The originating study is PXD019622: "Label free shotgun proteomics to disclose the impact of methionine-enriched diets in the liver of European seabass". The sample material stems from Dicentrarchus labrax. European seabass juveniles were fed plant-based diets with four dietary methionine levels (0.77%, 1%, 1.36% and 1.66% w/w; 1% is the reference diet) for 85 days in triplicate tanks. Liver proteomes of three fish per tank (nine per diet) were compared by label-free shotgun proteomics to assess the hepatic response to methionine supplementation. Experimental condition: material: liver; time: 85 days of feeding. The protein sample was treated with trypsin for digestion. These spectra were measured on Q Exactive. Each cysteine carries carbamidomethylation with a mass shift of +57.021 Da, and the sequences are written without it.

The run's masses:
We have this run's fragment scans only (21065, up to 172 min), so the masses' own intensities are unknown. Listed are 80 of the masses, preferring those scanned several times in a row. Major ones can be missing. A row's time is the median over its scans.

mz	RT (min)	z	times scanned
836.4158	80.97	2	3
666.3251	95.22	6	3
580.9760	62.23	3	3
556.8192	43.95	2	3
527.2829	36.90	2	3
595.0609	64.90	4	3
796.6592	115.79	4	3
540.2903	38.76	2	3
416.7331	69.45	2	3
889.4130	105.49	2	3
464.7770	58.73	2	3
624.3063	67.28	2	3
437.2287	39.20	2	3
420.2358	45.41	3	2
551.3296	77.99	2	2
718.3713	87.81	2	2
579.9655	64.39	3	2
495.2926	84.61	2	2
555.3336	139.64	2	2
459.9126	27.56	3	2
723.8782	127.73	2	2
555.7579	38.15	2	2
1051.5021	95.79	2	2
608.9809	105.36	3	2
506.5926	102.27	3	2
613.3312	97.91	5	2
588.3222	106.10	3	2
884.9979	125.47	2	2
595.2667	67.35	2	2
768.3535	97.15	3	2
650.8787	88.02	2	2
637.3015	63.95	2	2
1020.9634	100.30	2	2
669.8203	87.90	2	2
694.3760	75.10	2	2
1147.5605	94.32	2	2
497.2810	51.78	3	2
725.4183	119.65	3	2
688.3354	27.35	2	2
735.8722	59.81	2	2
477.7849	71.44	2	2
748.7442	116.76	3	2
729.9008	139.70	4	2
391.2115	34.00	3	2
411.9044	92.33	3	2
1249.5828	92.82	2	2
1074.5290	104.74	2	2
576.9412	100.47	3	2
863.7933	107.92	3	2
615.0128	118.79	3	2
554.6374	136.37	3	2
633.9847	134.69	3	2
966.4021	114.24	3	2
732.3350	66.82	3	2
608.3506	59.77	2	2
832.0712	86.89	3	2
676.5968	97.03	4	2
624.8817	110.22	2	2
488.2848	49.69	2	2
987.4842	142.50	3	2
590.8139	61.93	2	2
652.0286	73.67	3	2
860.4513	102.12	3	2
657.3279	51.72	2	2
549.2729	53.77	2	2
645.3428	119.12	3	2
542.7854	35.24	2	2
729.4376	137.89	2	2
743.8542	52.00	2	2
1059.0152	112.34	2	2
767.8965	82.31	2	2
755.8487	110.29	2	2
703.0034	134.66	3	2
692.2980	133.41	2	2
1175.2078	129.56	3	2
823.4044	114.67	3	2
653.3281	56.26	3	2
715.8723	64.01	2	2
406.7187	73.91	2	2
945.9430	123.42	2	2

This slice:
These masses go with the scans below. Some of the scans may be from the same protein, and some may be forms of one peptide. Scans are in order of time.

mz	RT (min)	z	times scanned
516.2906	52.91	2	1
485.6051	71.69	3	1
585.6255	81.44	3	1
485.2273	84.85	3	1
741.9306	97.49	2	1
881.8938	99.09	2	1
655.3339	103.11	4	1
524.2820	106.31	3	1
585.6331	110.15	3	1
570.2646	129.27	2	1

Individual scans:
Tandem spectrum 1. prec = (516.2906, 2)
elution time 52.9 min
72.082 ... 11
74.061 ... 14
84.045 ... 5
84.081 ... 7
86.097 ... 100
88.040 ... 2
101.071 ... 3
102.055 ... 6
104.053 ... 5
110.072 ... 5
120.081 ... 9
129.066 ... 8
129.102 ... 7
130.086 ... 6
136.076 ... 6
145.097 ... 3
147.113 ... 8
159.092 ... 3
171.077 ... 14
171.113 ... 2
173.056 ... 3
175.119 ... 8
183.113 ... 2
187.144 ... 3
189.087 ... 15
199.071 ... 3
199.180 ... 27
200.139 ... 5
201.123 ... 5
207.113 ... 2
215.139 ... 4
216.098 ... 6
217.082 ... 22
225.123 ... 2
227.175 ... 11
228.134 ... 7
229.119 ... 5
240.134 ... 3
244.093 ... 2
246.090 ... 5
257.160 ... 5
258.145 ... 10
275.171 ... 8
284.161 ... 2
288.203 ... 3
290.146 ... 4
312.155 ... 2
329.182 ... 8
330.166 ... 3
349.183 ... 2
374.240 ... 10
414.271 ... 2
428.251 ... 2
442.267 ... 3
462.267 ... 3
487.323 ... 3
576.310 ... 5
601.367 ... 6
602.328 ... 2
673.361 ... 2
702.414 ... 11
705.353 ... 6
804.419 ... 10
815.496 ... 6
Likeliest peptide: TDLTNIVQK, probability 99%
Ions assigned:
72.082 ... 11 = Imm-V
74.061 ... 14 = a1
84.045 ... 5 = Imm-Q-NH3
84.081 ... 7 = Imm-K-NH3
86.097 ... 100 = Imm-L/I
88.040 ... 2 = Imm-D
101.071 ... 3 = Imm-Q
102.055 ... 6 = ?
104.053 ... 5 = ?
110.072 ... 5 = ?
120.081 ... 9 = ?
129.066 ... 8 = ?
129.102 ... 7 = y1-H2O
130.086 ... 6 = y1-NH3
136.076 ... 6 = ?
145.097 ... 3 = ?
147.113 ... 8 = y1
159.092 ... 3 = ?
171.077 ... 14 = ?
171.113 ... 2 = ?
173.056 ... 3 = ?
175.119 ... 8 = ?
183.113 ... 2 = ?
187.144 ... 3 = int(LT-CO)
189.087 ... 15 = a2
199.071 ... 3 = b2-H2O
199.180 ... 27 = ?
200.139 ... 5 = int(NI-CO)
201.123 ... 5 = int(DL-CO)
207.113 ... 2 = ?
215.139 ... 4 = int(LT)
216.098 ... 6 = int(TN)
217.082 ... 22 = b2
225.123 ... 2 = ?
227.175 ... 11 = ?
228.134 ... 7 = int(NI)
229.119 ... 5 = int(DL)
240.134 ... 3 = ?
244.093 ... 2 = ?
246.090 ... 5 = ?
257.160 ... 5 = y2-H2O
258.145 ... 10 = y2-NH3
275.171 ... 8 = y2
284.161 ... 2 = ?
288.203 ... 3 = ?
290.146 ... 4 = ?
312.155 ... 2 = b3-H2O
329.182 ... 8 = int(LTN)
330.166 ... 3 = b3
349.183 ... 2 = ?
374.240 ... 10 = y3
414.271 ... 2 = ?
428.251 ... 2 = int(TNIV)
442.267 ... 3 = int(LTNI)
462.267 ... 3 = ?
487.323 ... 3 = y4
576.310 ... 5 = ?
601.367 ... 6 = y5
602.328 ... 2 = ?
673.361 ... 2 = ?
702.414 ... 11 = y6
705.353 ... 6 = ?
804.419 ... 10 = ?
815.496 ... 6 = y7
Probably co-isolated: LIVENLSSR (2+, m/z 515.80): 175.12 = y1; 227.18 = b2; 349.18 = y3; 462.27 = y4; 576.31 = y5; 705.35 = y6; 804.42 = y7

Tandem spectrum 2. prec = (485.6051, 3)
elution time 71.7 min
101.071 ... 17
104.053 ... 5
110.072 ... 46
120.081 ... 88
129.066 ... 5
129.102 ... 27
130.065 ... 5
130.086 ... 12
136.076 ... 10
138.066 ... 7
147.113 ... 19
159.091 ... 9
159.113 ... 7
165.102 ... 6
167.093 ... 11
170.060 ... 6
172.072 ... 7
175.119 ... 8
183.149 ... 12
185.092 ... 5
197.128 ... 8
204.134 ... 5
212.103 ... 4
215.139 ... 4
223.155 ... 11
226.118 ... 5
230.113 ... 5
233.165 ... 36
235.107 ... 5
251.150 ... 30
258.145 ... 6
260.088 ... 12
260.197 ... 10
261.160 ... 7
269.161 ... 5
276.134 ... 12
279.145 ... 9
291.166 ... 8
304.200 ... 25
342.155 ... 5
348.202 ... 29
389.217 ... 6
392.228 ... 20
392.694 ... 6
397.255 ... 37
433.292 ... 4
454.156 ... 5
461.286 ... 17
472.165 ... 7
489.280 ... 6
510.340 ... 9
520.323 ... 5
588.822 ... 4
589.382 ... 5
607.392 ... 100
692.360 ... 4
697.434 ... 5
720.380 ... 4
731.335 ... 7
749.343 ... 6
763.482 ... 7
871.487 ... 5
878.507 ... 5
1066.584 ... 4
Likeliest peptide: LFQTSDGVPIHLK, probability 99%
Ions assigned:
101.071 ... 17 = Imm-Q
104.053 ... 5 = ?
110.072 ... 46 = Imm-H
120.081 ... 88 = Imm-F
129.066 ... 5 = ?
129.102 ... 27 = y1-H2O
130.065 ... 5 = ?
130.086 ... 12 = y1-NH3
136.076 ... 10 = ?
138.066 ... 7 = ?
147.113 ... 19 = y1
159.091 ... 9 = ?
159.113 ... 7 = ?
165.102 ... 6 = ?
167.093 ... 11 = ?
170.060 ... 6 = ?
172.072 ... 7 = ?
175.119 ... 8 = ?
183.149 ... 12 = ?
185.092 ... 5 = ?
197.128 ... 8 = int(VP)
204.134 ... 5 = ?
212.103 ... 4 = int(QT-H2O)
215.139 ... 4 = ?
223.155 ... 11 = int(IH-CO)
226.118 ... 5 = ?
230.113 ... 5 = int(QT)
233.165 ... 36 = a2
235.107 ... 5 = ?
251.150 ... 30 = int(IH)
258.145 ... 6 = ?
260.088 ... 12 = int(SDG)
260.197 ... 10 = y2
261.160 ... 7 = b2
269.161 ... 5 = ?
276.134 ... 12 = int(FQ)
279.145 ... 9 = ?
291.166 ... 8 = ?
304.200 ... 25 = y5 2+
342.155 ... 5 = ?
348.202 ... 29 = int(PIH)
389.217 ... 6 = b3
392.228 ... 20 = ?
392.694 ... 6 = ?
397.255 ... 37 = y3
433.292 ... 4 = ?
454.156 ... 5 = ?
461.286 ... 17 = int(PIHL)
472.165 ... 7 = ?
489.280 ... 6 = ?
510.340 ... 9 = y4
520.323 ... 5 = ?
588.822 ... 4 = y11-H2O 2+
589.382 ... 5 = ?
607.392 ... 100 = y5
692.360 ... 4 = ?
697.434 ... 5 = ?
720.380 ... 4 = ?
731.335 ... 7 = b7-H2O
749.343 ... 6 = b7
763.482 ... 7 = y7
871.487 ... 5 = ?
878.507 ... 5 = y8
1066.584 ... 4 = y10

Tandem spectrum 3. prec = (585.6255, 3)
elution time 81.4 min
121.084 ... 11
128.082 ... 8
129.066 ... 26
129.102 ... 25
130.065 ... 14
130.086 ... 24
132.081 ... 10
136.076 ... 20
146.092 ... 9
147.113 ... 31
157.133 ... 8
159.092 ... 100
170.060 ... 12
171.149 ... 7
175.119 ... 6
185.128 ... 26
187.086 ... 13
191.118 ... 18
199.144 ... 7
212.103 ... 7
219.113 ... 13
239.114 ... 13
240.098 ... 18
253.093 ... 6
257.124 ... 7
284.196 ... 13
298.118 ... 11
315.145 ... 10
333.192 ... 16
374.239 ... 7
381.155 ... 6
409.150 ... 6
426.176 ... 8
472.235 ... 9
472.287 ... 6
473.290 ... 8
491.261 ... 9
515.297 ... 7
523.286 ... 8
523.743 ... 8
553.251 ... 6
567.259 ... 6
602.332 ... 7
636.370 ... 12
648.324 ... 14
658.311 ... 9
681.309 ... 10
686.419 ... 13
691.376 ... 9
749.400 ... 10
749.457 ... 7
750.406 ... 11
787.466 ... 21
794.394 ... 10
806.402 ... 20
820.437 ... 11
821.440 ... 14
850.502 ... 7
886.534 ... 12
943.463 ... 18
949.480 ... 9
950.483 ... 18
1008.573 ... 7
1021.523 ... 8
Likeliest peptide: QQWQQLHDSLSAWK, probability 99%
Ions assigned:
121.084 ... 11 = ?
128.082 ... 8 = ?
129.066 ... 26 = ?
129.102 ... 25 = y1-H2O
130.065 ... 14 = ?
130.086 ... 24 = y1-NH3
132.081 ... 10 = ?
136.076 ... 20 = ?
146.092 ... 9 = ?
147.113 ... 31 = y1
157.133 ... 8 = ?
159.092 ... 100 = Imm-W
170.060 ... 12 = ?
171.149 ... 7 = ?
175.119 ... 6 = ?
185.128 ... 26 = ?
187.086 ... 13 = ?
191.118 ... 18 = ?
199.144 ... 7 = ?
212.103 ... 7 = ?
219.113 ... 13 = ?
239.114 ... 13 = b2-H2O
240.098 ... 18 = b2-NH3
253.093 ... 6 = int(HD)
257.124 ... 7 = b2
284.196 ... 13 = ?
298.118 ... 11 = ?
315.145 ... 10 = int(QW)
333.192 ... 16 = y2
374.239 ... 7 = ?
381.155 ... 6 = ?
409.150 ... 6 = ?
426.176 ... 8 = b3-NH3
472.235 ... 9 = y8 2+
472.287 ... 6 = ?
473.290 ... 8 = ?
491.261 ... 9 = y4
515.297 ... 7 = ?
523.286 ... 8 = ?
523.743 ... 8 = b8-H2O 2+
553.251 ... 6 = b4-H2O
567.259 ... 6 = b9-H2O 2+
602.332 ... 7 = ?
636.370 ... 12 = ?
648.324 ... 14 = y11-NH3 2+
658.311 ... 9 = ?
681.309 ... 10 = b5-H2O
686.419 ... 13 = ?
691.376 ... 9 = y6
749.400 ... 10 = ?
749.457 ... 7 = ?
750.406 ... 11 = ?
787.466 ... 21 = ?
794.394 ... 10 = b6-H2O
806.402 ... 20 = y7
820.437 ... 11 = ?
821.440 ... 14 = ?
850.502 ... 7 = ?
886.534 ... 12 = ?
943.463 ... 18 = y8
949.480 ... 9 = ?
950.483 ... 18 = ?
1008.573 ... 7 = ?
1021.523 ... 8 = ?
Probably co-isolated: IAVVTGAALGIGK (2+, m/z 585.37): 185.13 = b2; 284.20 = b3; 374.24 = y4; 686.42 = y8; 787.47 = y9; 886.53 = y10

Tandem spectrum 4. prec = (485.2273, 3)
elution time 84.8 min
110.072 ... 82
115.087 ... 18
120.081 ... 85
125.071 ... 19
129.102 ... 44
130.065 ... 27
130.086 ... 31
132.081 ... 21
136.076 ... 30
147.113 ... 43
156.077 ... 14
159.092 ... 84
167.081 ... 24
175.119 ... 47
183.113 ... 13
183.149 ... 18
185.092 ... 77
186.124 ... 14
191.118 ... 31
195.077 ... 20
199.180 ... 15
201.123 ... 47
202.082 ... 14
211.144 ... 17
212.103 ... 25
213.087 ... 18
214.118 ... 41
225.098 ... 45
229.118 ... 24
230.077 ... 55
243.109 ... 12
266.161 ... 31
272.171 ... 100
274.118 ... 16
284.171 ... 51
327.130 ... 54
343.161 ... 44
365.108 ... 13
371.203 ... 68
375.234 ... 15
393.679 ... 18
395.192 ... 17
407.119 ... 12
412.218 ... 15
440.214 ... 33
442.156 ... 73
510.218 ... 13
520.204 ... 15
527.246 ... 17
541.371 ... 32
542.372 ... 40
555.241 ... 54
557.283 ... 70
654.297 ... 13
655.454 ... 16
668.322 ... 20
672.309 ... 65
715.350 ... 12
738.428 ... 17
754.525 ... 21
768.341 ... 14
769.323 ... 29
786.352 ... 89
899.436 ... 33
Likeliest peptide: DPNDLLNDWSHK, probability 98%
Ions assigned:
110.072 ... 82 = Imm-H
115.087 ... 18 = ?
120.081 ... 85 = ?
125.071 ... 19 = ?
129.102 ... 44 = y1-H2O
130.065 ... 27 = ?
130.086 ... 31 = y1-NH3
132.081 ... 21 = ?
136.076 ... 30 = ?
147.113 ... 43 = y1
156.077 ... 14 = ?
159.092 ... 84 = Imm-W
167.081 ... 24 = ?
175.119 ... 47 = ?
183.113 ... 13 = ?
183.149 ... 18 = ?
185.092 ... 77 = a2
186.124 ... 14 = ?
191.118 ... 31 = ?
195.077 ... 20 = b2-H2O
199.180 ... 15 = ?
201.123 ... 47 = int(DL-CO)
202.082 ... 14 = int(ND-CO)
211.144 ... 17 = ?
212.103 ... 25 = int(PN)
213.087 ... 18 = b2
214.118 ... 41 = ?
225.098 ... 45 = int(SH)
229.118 ... 24 = int(DL)
230.077 ... 55 = int(ND)
243.109 ... 12 = ?
266.161 ... 31 = y2-H2O
272.171 ... 100 = ?
274.118 ... 16 = int(WS)
284.171 ... 51 = y2
327.130 ... 54 = b3
343.161 ... 44 = int(NDL)
365.108 ... 13 = ?
371.203 ... 68 = y3
375.234 ... 15 = ?
393.679 ... 18 = y6 2+
395.192 ... 17 = ?
407.119 ... 12 = ?
412.218 ... 15 = ?
440.214 ... 33 = int(PNDL)
442.156 ... 73 = b4
510.218 ... 13 = ?
520.204 ... 15 = ?
527.246 ... 17 = a5
541.371 ... 32 = ?
542.372 ... 40 = ?
555.241 ... 54 = b5
557.283 ... 70 = y4
654.297 ... 13 = ?
655.454 ... 16 = ?
668.322 ... 20 = b6
672.309 ... 65 = y5
715.350 ... 12 = ?
738.428 ... 17 = ?
754.525 ... 21 = ?
768.341 ... 14 = y6-H2O
769.323 ... 29 = y6-NH3
786.352 ... 89 = y6
899.436 ... 33 = y7

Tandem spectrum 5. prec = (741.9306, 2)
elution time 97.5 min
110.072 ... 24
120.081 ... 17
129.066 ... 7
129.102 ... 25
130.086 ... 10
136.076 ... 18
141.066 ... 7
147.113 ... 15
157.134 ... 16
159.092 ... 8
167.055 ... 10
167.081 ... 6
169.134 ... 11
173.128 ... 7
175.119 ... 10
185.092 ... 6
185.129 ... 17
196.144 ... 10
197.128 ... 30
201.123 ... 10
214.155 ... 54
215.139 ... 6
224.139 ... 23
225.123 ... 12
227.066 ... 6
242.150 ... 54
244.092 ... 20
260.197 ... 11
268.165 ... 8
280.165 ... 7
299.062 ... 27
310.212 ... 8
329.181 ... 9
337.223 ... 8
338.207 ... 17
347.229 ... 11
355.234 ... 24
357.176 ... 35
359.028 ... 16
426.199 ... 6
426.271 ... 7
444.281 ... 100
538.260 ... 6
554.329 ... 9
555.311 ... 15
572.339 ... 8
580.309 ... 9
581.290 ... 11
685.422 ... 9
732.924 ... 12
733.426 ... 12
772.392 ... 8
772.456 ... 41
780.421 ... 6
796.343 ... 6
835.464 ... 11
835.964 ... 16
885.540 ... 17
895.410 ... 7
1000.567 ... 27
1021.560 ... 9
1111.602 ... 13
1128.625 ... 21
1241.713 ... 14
Likeliest peptide: QLIQDISLQPSLK, probability 99%
Ions assigned:
110.072 ... 24 = ?
120.081 ... 17 = ?
129.066 ... 7 = ?
129.102 ... 25 = y1-H2O
130.086 ... 10 = y1-NH3
136.076 ... 18 = ?
141.066 ... 7 = ?
147.113 ... 15 = y1
157.134 ... 16 = ?
159.092 ... 8 = ?
167.055 ... 10 = ?
167.081 ... 6 = int(PS-H2O)
169.134 ... 11 = ?
173.128 ... 7 = int(IS-CO)
175.119 ... 10 = ?
185.092 ... 6 = int(PS)
185.129 ... 17 = ?
196.144 ... 10 = ?
197.128 ... 30 = ?
201.123 ... 10 = int(IS)
214.155 ... 54 = a2
215.139 ... 6 = ?
224.139 ... 23 = b2-H2O
225.123 ... 12 = b2-NH3
227.066 ... 6 = ?
242.150 ... 54 = b2
244.092 ... 20 = int(QD)
260.197 ... 11 = y2
268.165 ... 8 = ?
280.165 ... 7 = ?
299.062 ... 27 = ?
310.212 ... 8 = ?
329.181 ... 9 = int(SLQ)
337.223 ... 8 = b3-H2O
338.207 ... 17 = b3-NH3
347.229 ... 11 = y3
355.234 ... 24 = b3
357.176 ... 35 = int(IQD)
359.028 ... 16 = ?
426.199 ... 6 = ?
426.271 ... 7 = y4-H2O
444.281 ... 100 = y4
538.260 ... 6 = ?
554.329 ... 9 = y5-H2O
555.311 ... 15 = y5-NH3
572.339 ... 8 = y5
580.309 ... 9 = b5-H2O
581.290 ... 11 = b5-NH3
685.422 ... 9 = y6
732.924 ... 12 = prec-H2O 2+
733.426 ... 12 = prec-H2O 2+ 13C
772.392 ... 8 = ?
772.456 ... 41 = y7
780.421 ... 6 = b7-H2O
796.343 ... 6 = ?
835.464 ... 11 = ?
835.964 ... 16 = ?
885.540 ... 17 = y8
895.410 ... 7 = ?
1000.567 ... 27 = y9
1021.560 ... 9 = b9-H2O
1111.602 ... 13 = y10-NH3
1128.625 ... 21 = y10
1241.713 ... 14 = y11

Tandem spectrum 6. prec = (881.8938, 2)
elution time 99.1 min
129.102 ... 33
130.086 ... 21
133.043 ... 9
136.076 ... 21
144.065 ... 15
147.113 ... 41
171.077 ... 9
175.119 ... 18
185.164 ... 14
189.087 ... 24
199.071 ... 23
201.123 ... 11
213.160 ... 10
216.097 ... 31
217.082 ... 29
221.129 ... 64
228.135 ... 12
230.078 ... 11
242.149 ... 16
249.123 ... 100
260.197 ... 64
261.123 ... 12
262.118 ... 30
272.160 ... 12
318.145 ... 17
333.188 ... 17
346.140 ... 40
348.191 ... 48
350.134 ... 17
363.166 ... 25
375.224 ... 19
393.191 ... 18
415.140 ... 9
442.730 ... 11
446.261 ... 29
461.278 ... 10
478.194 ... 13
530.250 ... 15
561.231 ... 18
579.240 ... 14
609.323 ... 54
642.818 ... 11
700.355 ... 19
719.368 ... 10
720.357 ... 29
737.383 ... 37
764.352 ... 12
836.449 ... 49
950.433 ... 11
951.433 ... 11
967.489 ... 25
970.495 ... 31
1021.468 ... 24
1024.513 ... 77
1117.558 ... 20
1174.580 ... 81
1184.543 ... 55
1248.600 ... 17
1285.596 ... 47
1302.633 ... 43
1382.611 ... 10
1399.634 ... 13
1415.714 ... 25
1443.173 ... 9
Likeliest peptide: DTFNTCGMVQYADIK, probability 99%
Ions assigned:
129.102 ... 33 = y1-H2O
130.086 ... 21 = y1-NH3
133.043 ... 9 = Imm-C(cam)
136.076 ... 21 = Imm-Y
144.065 ... 15 = ?
147.113 ... 41 = y1
171.077 ... 9 = ?
175.119 ... 18 = ?
185.164 ... 14 = ?
189.087 ... 24 = a2
199.071 ... 23 = b2-H2O
201.123 ... 11 = ?
213.160 ... 10 = ?
216.097 ... 31 = int(NT)
217.082 ... 29 = b2
221.129 ... 64 = int(TF-CO)
228.135 ... 12 = int(VQ)
230.078 ... 11 = ?
242.149 ... 16 = ?
249.123 ... 100 = int(TF)
260.197 ... 64 = y2
261.123 ... 12 = ?
262.118 ... 30 = int(FN)
272.160 ... 12 = ?
318.145 ... 17 = ?
333.188 ... 17 = ?
346.140 ... 40 = b3-H2O
348.191 ... 48 = ?
350.134 ... 17 = int(YAD)
363.166 ... 25 = int(TFN)
375.224 ... 19 = y3
393.191 ... 18 = ?
415.140 ... 9 = ?
442.730 ... 11 = ?
446.261 ... 29 = y4
461.278 ... 10 = ?
478.194 ... 13 = b4
530.250 ... 15 = ?
561.231 ... 18 = b5-H2O
579.240 ... 14 = b5
609.323 ... 54 = y5
642.818 ... 11 = ?
700.355 ... 19 = ?
719.368 ... 10 = y6-H2O
720.357 ... 29 = y6-NH3
737.383 ... 37 = y6
764.352 ... 12 = ?
836.449 ... 49 = y7
950.433 ... 11 = ?
951.433 ... 11 = ?
967.489 ... 25 = y8
970.495 ... 31 = ?
1021.468 ... 24 = ?
1024.513 ... 77 = y9
1117.558 ... 20 = ?
1174.580 ... 81 = ?
1184.543 ... 55 = y10
1248.600 ... 17 = ?
1285.596 ... 47 = y11
1302.633 ... 43 = ?
1382.611 ... 10 = y12-NH3
1399.634 ... 13 = y12
1415.714 ... 25 = ?
1443.173 ... 9 = ?

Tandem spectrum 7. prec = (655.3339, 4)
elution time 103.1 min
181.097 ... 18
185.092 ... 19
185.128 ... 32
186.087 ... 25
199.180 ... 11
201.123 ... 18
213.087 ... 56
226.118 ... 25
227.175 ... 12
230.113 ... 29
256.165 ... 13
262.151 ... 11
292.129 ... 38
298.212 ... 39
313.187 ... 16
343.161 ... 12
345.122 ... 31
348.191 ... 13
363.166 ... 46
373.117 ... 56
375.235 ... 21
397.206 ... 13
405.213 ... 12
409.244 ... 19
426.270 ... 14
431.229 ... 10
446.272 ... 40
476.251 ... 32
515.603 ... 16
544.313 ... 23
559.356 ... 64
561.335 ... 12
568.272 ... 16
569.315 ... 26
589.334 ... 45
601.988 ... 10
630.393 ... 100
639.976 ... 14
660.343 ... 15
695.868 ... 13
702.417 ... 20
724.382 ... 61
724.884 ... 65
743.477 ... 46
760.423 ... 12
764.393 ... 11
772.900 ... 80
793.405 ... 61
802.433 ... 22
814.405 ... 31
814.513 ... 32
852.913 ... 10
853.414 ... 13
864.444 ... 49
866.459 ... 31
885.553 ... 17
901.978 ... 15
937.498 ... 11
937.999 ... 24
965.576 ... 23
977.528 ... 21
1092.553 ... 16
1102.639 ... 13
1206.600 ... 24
Likeliest peptide: YQALLIPDCPGALNDLAHSGSLHR, probability 99%
Ions assigned:
181.097 ... 18 = ?
185.092 ... 19 = ?
185.128 ... 32 = ?
186.087 ... 25 = ?
199.180 ... 11 = ?
201.123 ... 18 = ?
213.087 ... 56 = ?
226.118 ... 25 = int(PGA)
227.175 ... 12 = ?
230.113 ... 29 = ?
256.165 ... 13 = ?
262.151 ... 11 = ?
292.129 ... 38 = b2
298.212 ... 39 = int(ALL)
313.187 ... 16 = int(QAL)
343.161 ... 12 = int(LND)
345.122 ... 31 = ?
348.191 ... 13 = ?
363.166 ... 46 = b3
373.117 ... 56 = int(PDC)
375.235 ... 21 = ?
397.206 ... 13 = y7 2+
405.213 ... 12 = ?
409.244 ... 19 = ?
426.270 ... 14 = int(QALL)
431.229 ... 10 = ?
446.272 ... 40 = ?
476.251 ... 32 = b4
515.603 ... 16 = y15 3+
544.313 ... 23 = ?
559.356 ... 64 = ?
561.335 ... 12 = a5
568.272 ... 16 = int(PGALND)
569.315 ... 26 = y5
589.334 ... 45 = b5
601.988 ... 10 = ?
630.393 ... 100 = ?
639.976 ... 14 = ?
660.343 ... 15 = y12 2+
695.868 ... 13 = y13 2+
702.417 ... 20 = b6
724.382 ... 61 = ?
724.884 ... 65 = ?
743.477 ... 46 = ?
760.423 ... 12 = ?
764.393 ... 11 = y15-NH3 2+
772.900 ... 80 = y15 2+
793.405 ... 61 = y7
802.433 ... 22 = ?
814.405 ... 31 = ?
814.513 ... 32 = ?
852.913 ... 10 = y16 2+
853.414 ... 13 = y16 2+ 13C
864.444 ... 49 = y8
866.459 ... 31 = ?
885.553 ... 17 = ?
901.978 ... 15 = ?
937.498 ... 11 = ?
937.999 ... 24 = ?
965.576 ... 23 = ?
977.528 ... 21 = y9
1092.553 ... 16 = y10
1102.639 ... 13 = ?
1206.600 ... 24 = y11

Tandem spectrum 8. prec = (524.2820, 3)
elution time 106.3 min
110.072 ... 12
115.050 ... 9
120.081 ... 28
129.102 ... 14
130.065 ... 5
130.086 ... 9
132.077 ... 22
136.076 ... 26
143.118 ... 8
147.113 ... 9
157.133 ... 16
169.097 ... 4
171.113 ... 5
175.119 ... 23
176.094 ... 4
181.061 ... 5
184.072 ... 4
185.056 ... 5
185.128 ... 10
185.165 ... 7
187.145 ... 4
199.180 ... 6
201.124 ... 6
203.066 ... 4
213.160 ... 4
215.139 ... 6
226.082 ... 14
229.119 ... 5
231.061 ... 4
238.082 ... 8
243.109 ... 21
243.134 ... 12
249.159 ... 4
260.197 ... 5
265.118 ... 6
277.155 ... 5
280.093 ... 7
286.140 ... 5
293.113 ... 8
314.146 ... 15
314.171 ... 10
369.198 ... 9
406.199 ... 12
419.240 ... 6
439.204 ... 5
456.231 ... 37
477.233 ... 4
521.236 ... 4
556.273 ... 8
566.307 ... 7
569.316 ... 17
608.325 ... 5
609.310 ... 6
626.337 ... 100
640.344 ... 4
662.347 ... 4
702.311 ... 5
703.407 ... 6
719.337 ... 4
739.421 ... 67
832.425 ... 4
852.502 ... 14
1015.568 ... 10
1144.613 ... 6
Likeliest peptide: NQAIEYILGLSGHR, probability 99%
Ions assigned:
110.072 ... 12 = Imm-H
115.050 ... 9 = ?
120.081 ... 28 = ?
129.102 ... 14 = ?
130.065 ... 5 = ?
130.086 ... 9 = ?
132.077 ... 22 = ?
136.076 ... 26 = Imm-Y
143.118 ... 8 = int(LG-CO)
147.113 ... 9 = ?
157.133 ... 16 = int(AI-CO)
169.097 ... 4 = ?
171.113 ... 5 = int(LG)
175.119 ... 23 = y1
176.094 ... 4 = ?
181.061 ... 5 = ?
184.072 ... 4 = ?
185.056 ... 5 = ?
185.128 ... 10 = int(AI)
185.165 ... 7 = ?
187.145 ... 4 = ?
199.180 ... 6 = ?
201.124 ... 6 = int(LS)
203.066 ... 4 = ?
213.160 ... 4 = ?
215.139 ... 6 = int(IE-CO)
226.082 ... 14 = b2-NH3
229.119 ... 5 = ?
231.061 ... 4 = ?
238.082 ... 8 = ?
243.109 ... 21 = b2
243.134 ... 12 = int(IE)
249.159 ... 4 = int(YI-CO)
260.197 ... 5 = ?
265.118 ... 6 = int(EY-CO)
277.155 ... 5 = int(YI)
280.093 ... 7 = ?
286.140 ... 5 = ?
293.113 ... 8 = int(EY)
314.146 ... 15 = b3
314.171 ... 10 = int(AIE)
369.198 ... 9 = y3
406.199 ... 12 = int(IEY)
419.240 ... 6 = ?
439.204 ... 5 = y4-NH3
456.231 ... 37 = y4
477.233 ... 4 = int(AIEY)
521.236 ... 4 = ?
556.273 ... 8 = b5
566.307 ... 7 = ?
569.316 ... 17 = y5
608.325 ... 5 = y6-H2O
609.310 ... 6 = y6-NH3
626.337 ... 100 = y6
640.344 ... 4 = ?
662.347 ... 4 = ?
702.311 ... 5 = b6-NH3
703.407 ... 6 = ?
719.337 ... 4 = b6
739.421 ... 67 = y7
832.425 ... 4 = b7
852.502 ... 14 = y8
1015.568 ... 10 = y9
1144.613 ... 6 = y10

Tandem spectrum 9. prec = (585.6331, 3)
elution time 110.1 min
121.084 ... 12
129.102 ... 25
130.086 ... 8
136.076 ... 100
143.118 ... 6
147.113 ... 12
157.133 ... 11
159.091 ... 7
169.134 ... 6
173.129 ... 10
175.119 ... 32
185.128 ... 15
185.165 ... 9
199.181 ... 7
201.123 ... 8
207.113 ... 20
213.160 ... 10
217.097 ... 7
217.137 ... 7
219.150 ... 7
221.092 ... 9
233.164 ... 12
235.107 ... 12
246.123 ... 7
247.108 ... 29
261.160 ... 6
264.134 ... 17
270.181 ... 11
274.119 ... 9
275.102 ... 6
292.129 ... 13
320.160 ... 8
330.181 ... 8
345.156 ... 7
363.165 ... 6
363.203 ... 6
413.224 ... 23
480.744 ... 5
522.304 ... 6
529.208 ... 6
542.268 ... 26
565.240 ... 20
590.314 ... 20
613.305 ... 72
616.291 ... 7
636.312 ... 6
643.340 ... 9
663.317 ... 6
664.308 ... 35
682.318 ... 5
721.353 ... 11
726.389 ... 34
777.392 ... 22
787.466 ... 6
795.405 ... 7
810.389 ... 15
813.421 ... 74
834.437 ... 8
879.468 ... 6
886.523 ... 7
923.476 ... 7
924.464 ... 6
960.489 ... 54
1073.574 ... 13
Likeliest peptide: QYAYGVLFSLAETHR, probability 99%
Ions assigned:
121.084 ... 12 = ?
129.102 ... 25 = ?
130.086 ... 8 = ?
136.076 ... 100 = Imm-Y
143.118 ... 6 = ?
147.113 ... 12 = ?
157.133 ... 11 = int(LA-CO)
159.091 ... 7 = ?
169.134 ... 6 = ?
173.129 ... 10 = int(SL-CO)
175.119 ... 32 = y1
185.128 ... 15 = int(LA)
185.165 ... 9 = int(VL-CO)
199.181 ... 7 = ?
201.123 ... 8 = int(SL)
207.113 ... 20 = int(YA-CO)
213.160 ... 10 = int(VL)
217.097 ... 7 = ?
217.137 ... 7 = ?
219.150 ... 7 = ?
221.092 ... 9 = int(YG)
233.164 ... 12 = int(LF-CO)
235.107 ... 12 = int(YA)
246.123 ... 7 = ?
247.108 ... 29 = ?
261.160 ... 6 = int(LF)
264.134 ... 17 = a2
270.181 ... 11 = int(GVL)
274.119 ... 9 = b2-H2O
275.102 ... 6 = b2-NH3
292.129 ... 13 = b2
320.160 ... 8 = int(YGV)
330.181 ... 8 = ?
345.156 ... 7 = b3-H2O
363.165 ... 6 = b3
363.203 ... 6 = ?
413.224 ... 23 = y3
480.744 ... 5 = y8 2+
522.304 ... 6 = ?
529.208 ... 6 = ?
542.268 ... 26 = y4
565.240 ... 20 = b5-H2O
590.314 ... 20 = ?
613.305 ... 72 = y5
616.291 ... 7 = ?
636.312 ... 6 = ?
643.340 ... 9 = ?
663.317 ... 6 = ?
664.308 ... 35 = b6-H2O
682.318 ... 5 = b6
721.353 ... 11 = ?
726.389 ... 34 = y6
777.392 ... 22 = b7-H2O
787.466 ... 6 = ?
795.405 ... 7 = b7
810.389 ... 15 = ?
813.421 ... 74 = y7
834.437 ... 8 = ?
879.468 ... 6 = ?
886.523 ... 7 = ?
923.476 ... 7 = ?
924.464 ... 6 = b8-H2O
960.489 ... 54 = y8
1073.574 ... 13 = y9

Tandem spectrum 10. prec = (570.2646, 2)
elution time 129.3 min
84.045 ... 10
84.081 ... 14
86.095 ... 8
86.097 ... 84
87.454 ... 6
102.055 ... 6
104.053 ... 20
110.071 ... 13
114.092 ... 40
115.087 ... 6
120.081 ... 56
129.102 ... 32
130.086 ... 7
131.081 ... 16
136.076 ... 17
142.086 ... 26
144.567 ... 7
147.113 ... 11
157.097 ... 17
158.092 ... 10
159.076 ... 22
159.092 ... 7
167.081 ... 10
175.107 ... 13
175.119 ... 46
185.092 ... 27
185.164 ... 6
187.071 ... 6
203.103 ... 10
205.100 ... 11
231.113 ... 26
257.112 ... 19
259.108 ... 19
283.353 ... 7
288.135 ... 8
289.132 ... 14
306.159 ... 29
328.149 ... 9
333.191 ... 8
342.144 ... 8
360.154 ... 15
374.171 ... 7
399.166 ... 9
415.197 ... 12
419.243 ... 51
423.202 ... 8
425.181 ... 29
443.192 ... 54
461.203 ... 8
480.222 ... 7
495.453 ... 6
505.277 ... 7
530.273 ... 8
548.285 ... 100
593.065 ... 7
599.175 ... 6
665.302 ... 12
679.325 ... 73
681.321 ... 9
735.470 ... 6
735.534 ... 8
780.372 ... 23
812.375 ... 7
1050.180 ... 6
Likeliest peptide: (pyro)-QFTTMELMR, probability 99%
Ions assigned:
84.045 ... 10 = a1
84.081 ... 14 = ?
86.095 ... 8 = ?
86.097 ... 84 = Imm-L/I
87.454 ... 6 = ?
102.055 ... 6 = Imm-E
104.053 ... 20 = Imm-M
110.071 ... 13 = ?
114.092 ... 40 = ?
115.087 ... 6 = ?
120.081 ... 56 = Imm-F
129.102 ... 32 = ?
130.086 ... 7 = ?
131.081 ... 16 = ?
136.076 ... 17 = ?
142.086 ... 26 = ?
144.567 ... 7 = ?
147.113 ... 11 = ?
157.097 ... 17 = ?
158.092 ... 10 = y1-NH3
159.076 ... 22 = ?
159.092 ... 7 = ?
167.081 ... 10 = ?
175.107 ... 13 = int(TT-CO)
175.119 ... 46 = y1
185.092 ... 27 = int(TT-H2O)
185.164 ... 6 = ?
187.071 ... 6 = ?
203.103 ... 10 = int(TT)
205.100 ... 11 = ?
231.113 ... 26 = a2
257.112 ... 19 = ?
259.108 ... 19 = b2
283.353 ... 7 = ?
288.135 ... 8 = ?
289.132 ... 14 = y2-NH3
306.159 ... 29 = y2
328.149 ... 9 = ?
333.191 ... 8 = ?
342.144 ... 8 = b3-H2O
360.154 ... 15 = b3
374.171 ... 7 = int(MEL)
399.166 ... 9 = ?
415.197 ... 12 = ?
419.243 ... 51 = y3
423.202 ... 8 = ?
425.181 ... 29 = ?
443.192 ... 54 = b4-H2O
461.203 ... 8 = b4
480.222 ... 7 = ?
495.453 ... 6 = ?
505.277 ... 7 = ?
530.273 ... 8 = y4-H2O
548.285 ... 100 = y4
593.065 ... 7 = ?
599.175 ... 6 = ?
665.302 ... 12 = ?
679.325 ... 73 = y5
681.321 ... 9 = ?
735.470 ... 6 = ?
735.534 ... 8 = ?
780.372 ... 23 = y6
812.375 ... 7 = ?
1050.180 ... 6 = ?

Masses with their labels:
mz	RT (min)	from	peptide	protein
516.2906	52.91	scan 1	TDLTNIVQK	Prominin 1 b (A0A8C4I9I1)
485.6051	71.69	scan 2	LFQTSDGVPIHLK	COX7R
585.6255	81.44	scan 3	QQWQQLHDSLSAWK	EIF3M
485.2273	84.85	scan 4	DPNDLLNDWSHK	psmd12
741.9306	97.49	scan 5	QLIQDISLQPSLK	ido1
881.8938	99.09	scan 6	DTFNTCGMVQYADIK	hnrnpm
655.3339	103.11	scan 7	YQALLIPDCPGALNDLAHSGSLHR	Glutamine amidotransferase-like class 1 domain-containing protein 1 (A0A8C4EUP1)
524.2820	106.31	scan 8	NQAIEYILGLSGHR	hgh1
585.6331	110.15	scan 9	QYAYGVLFSLAETHR	fam120c
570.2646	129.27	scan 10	(pyro)-QFTTMELMR	psmd12

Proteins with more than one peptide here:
- Scans 4 and 10: 2 peptides of 26S proteasome non-ATPase regulatory subunit 12 (psmd12, A0A8C4HCX3). These scans cover residues 308-316 and 420-431 of its 456 residues.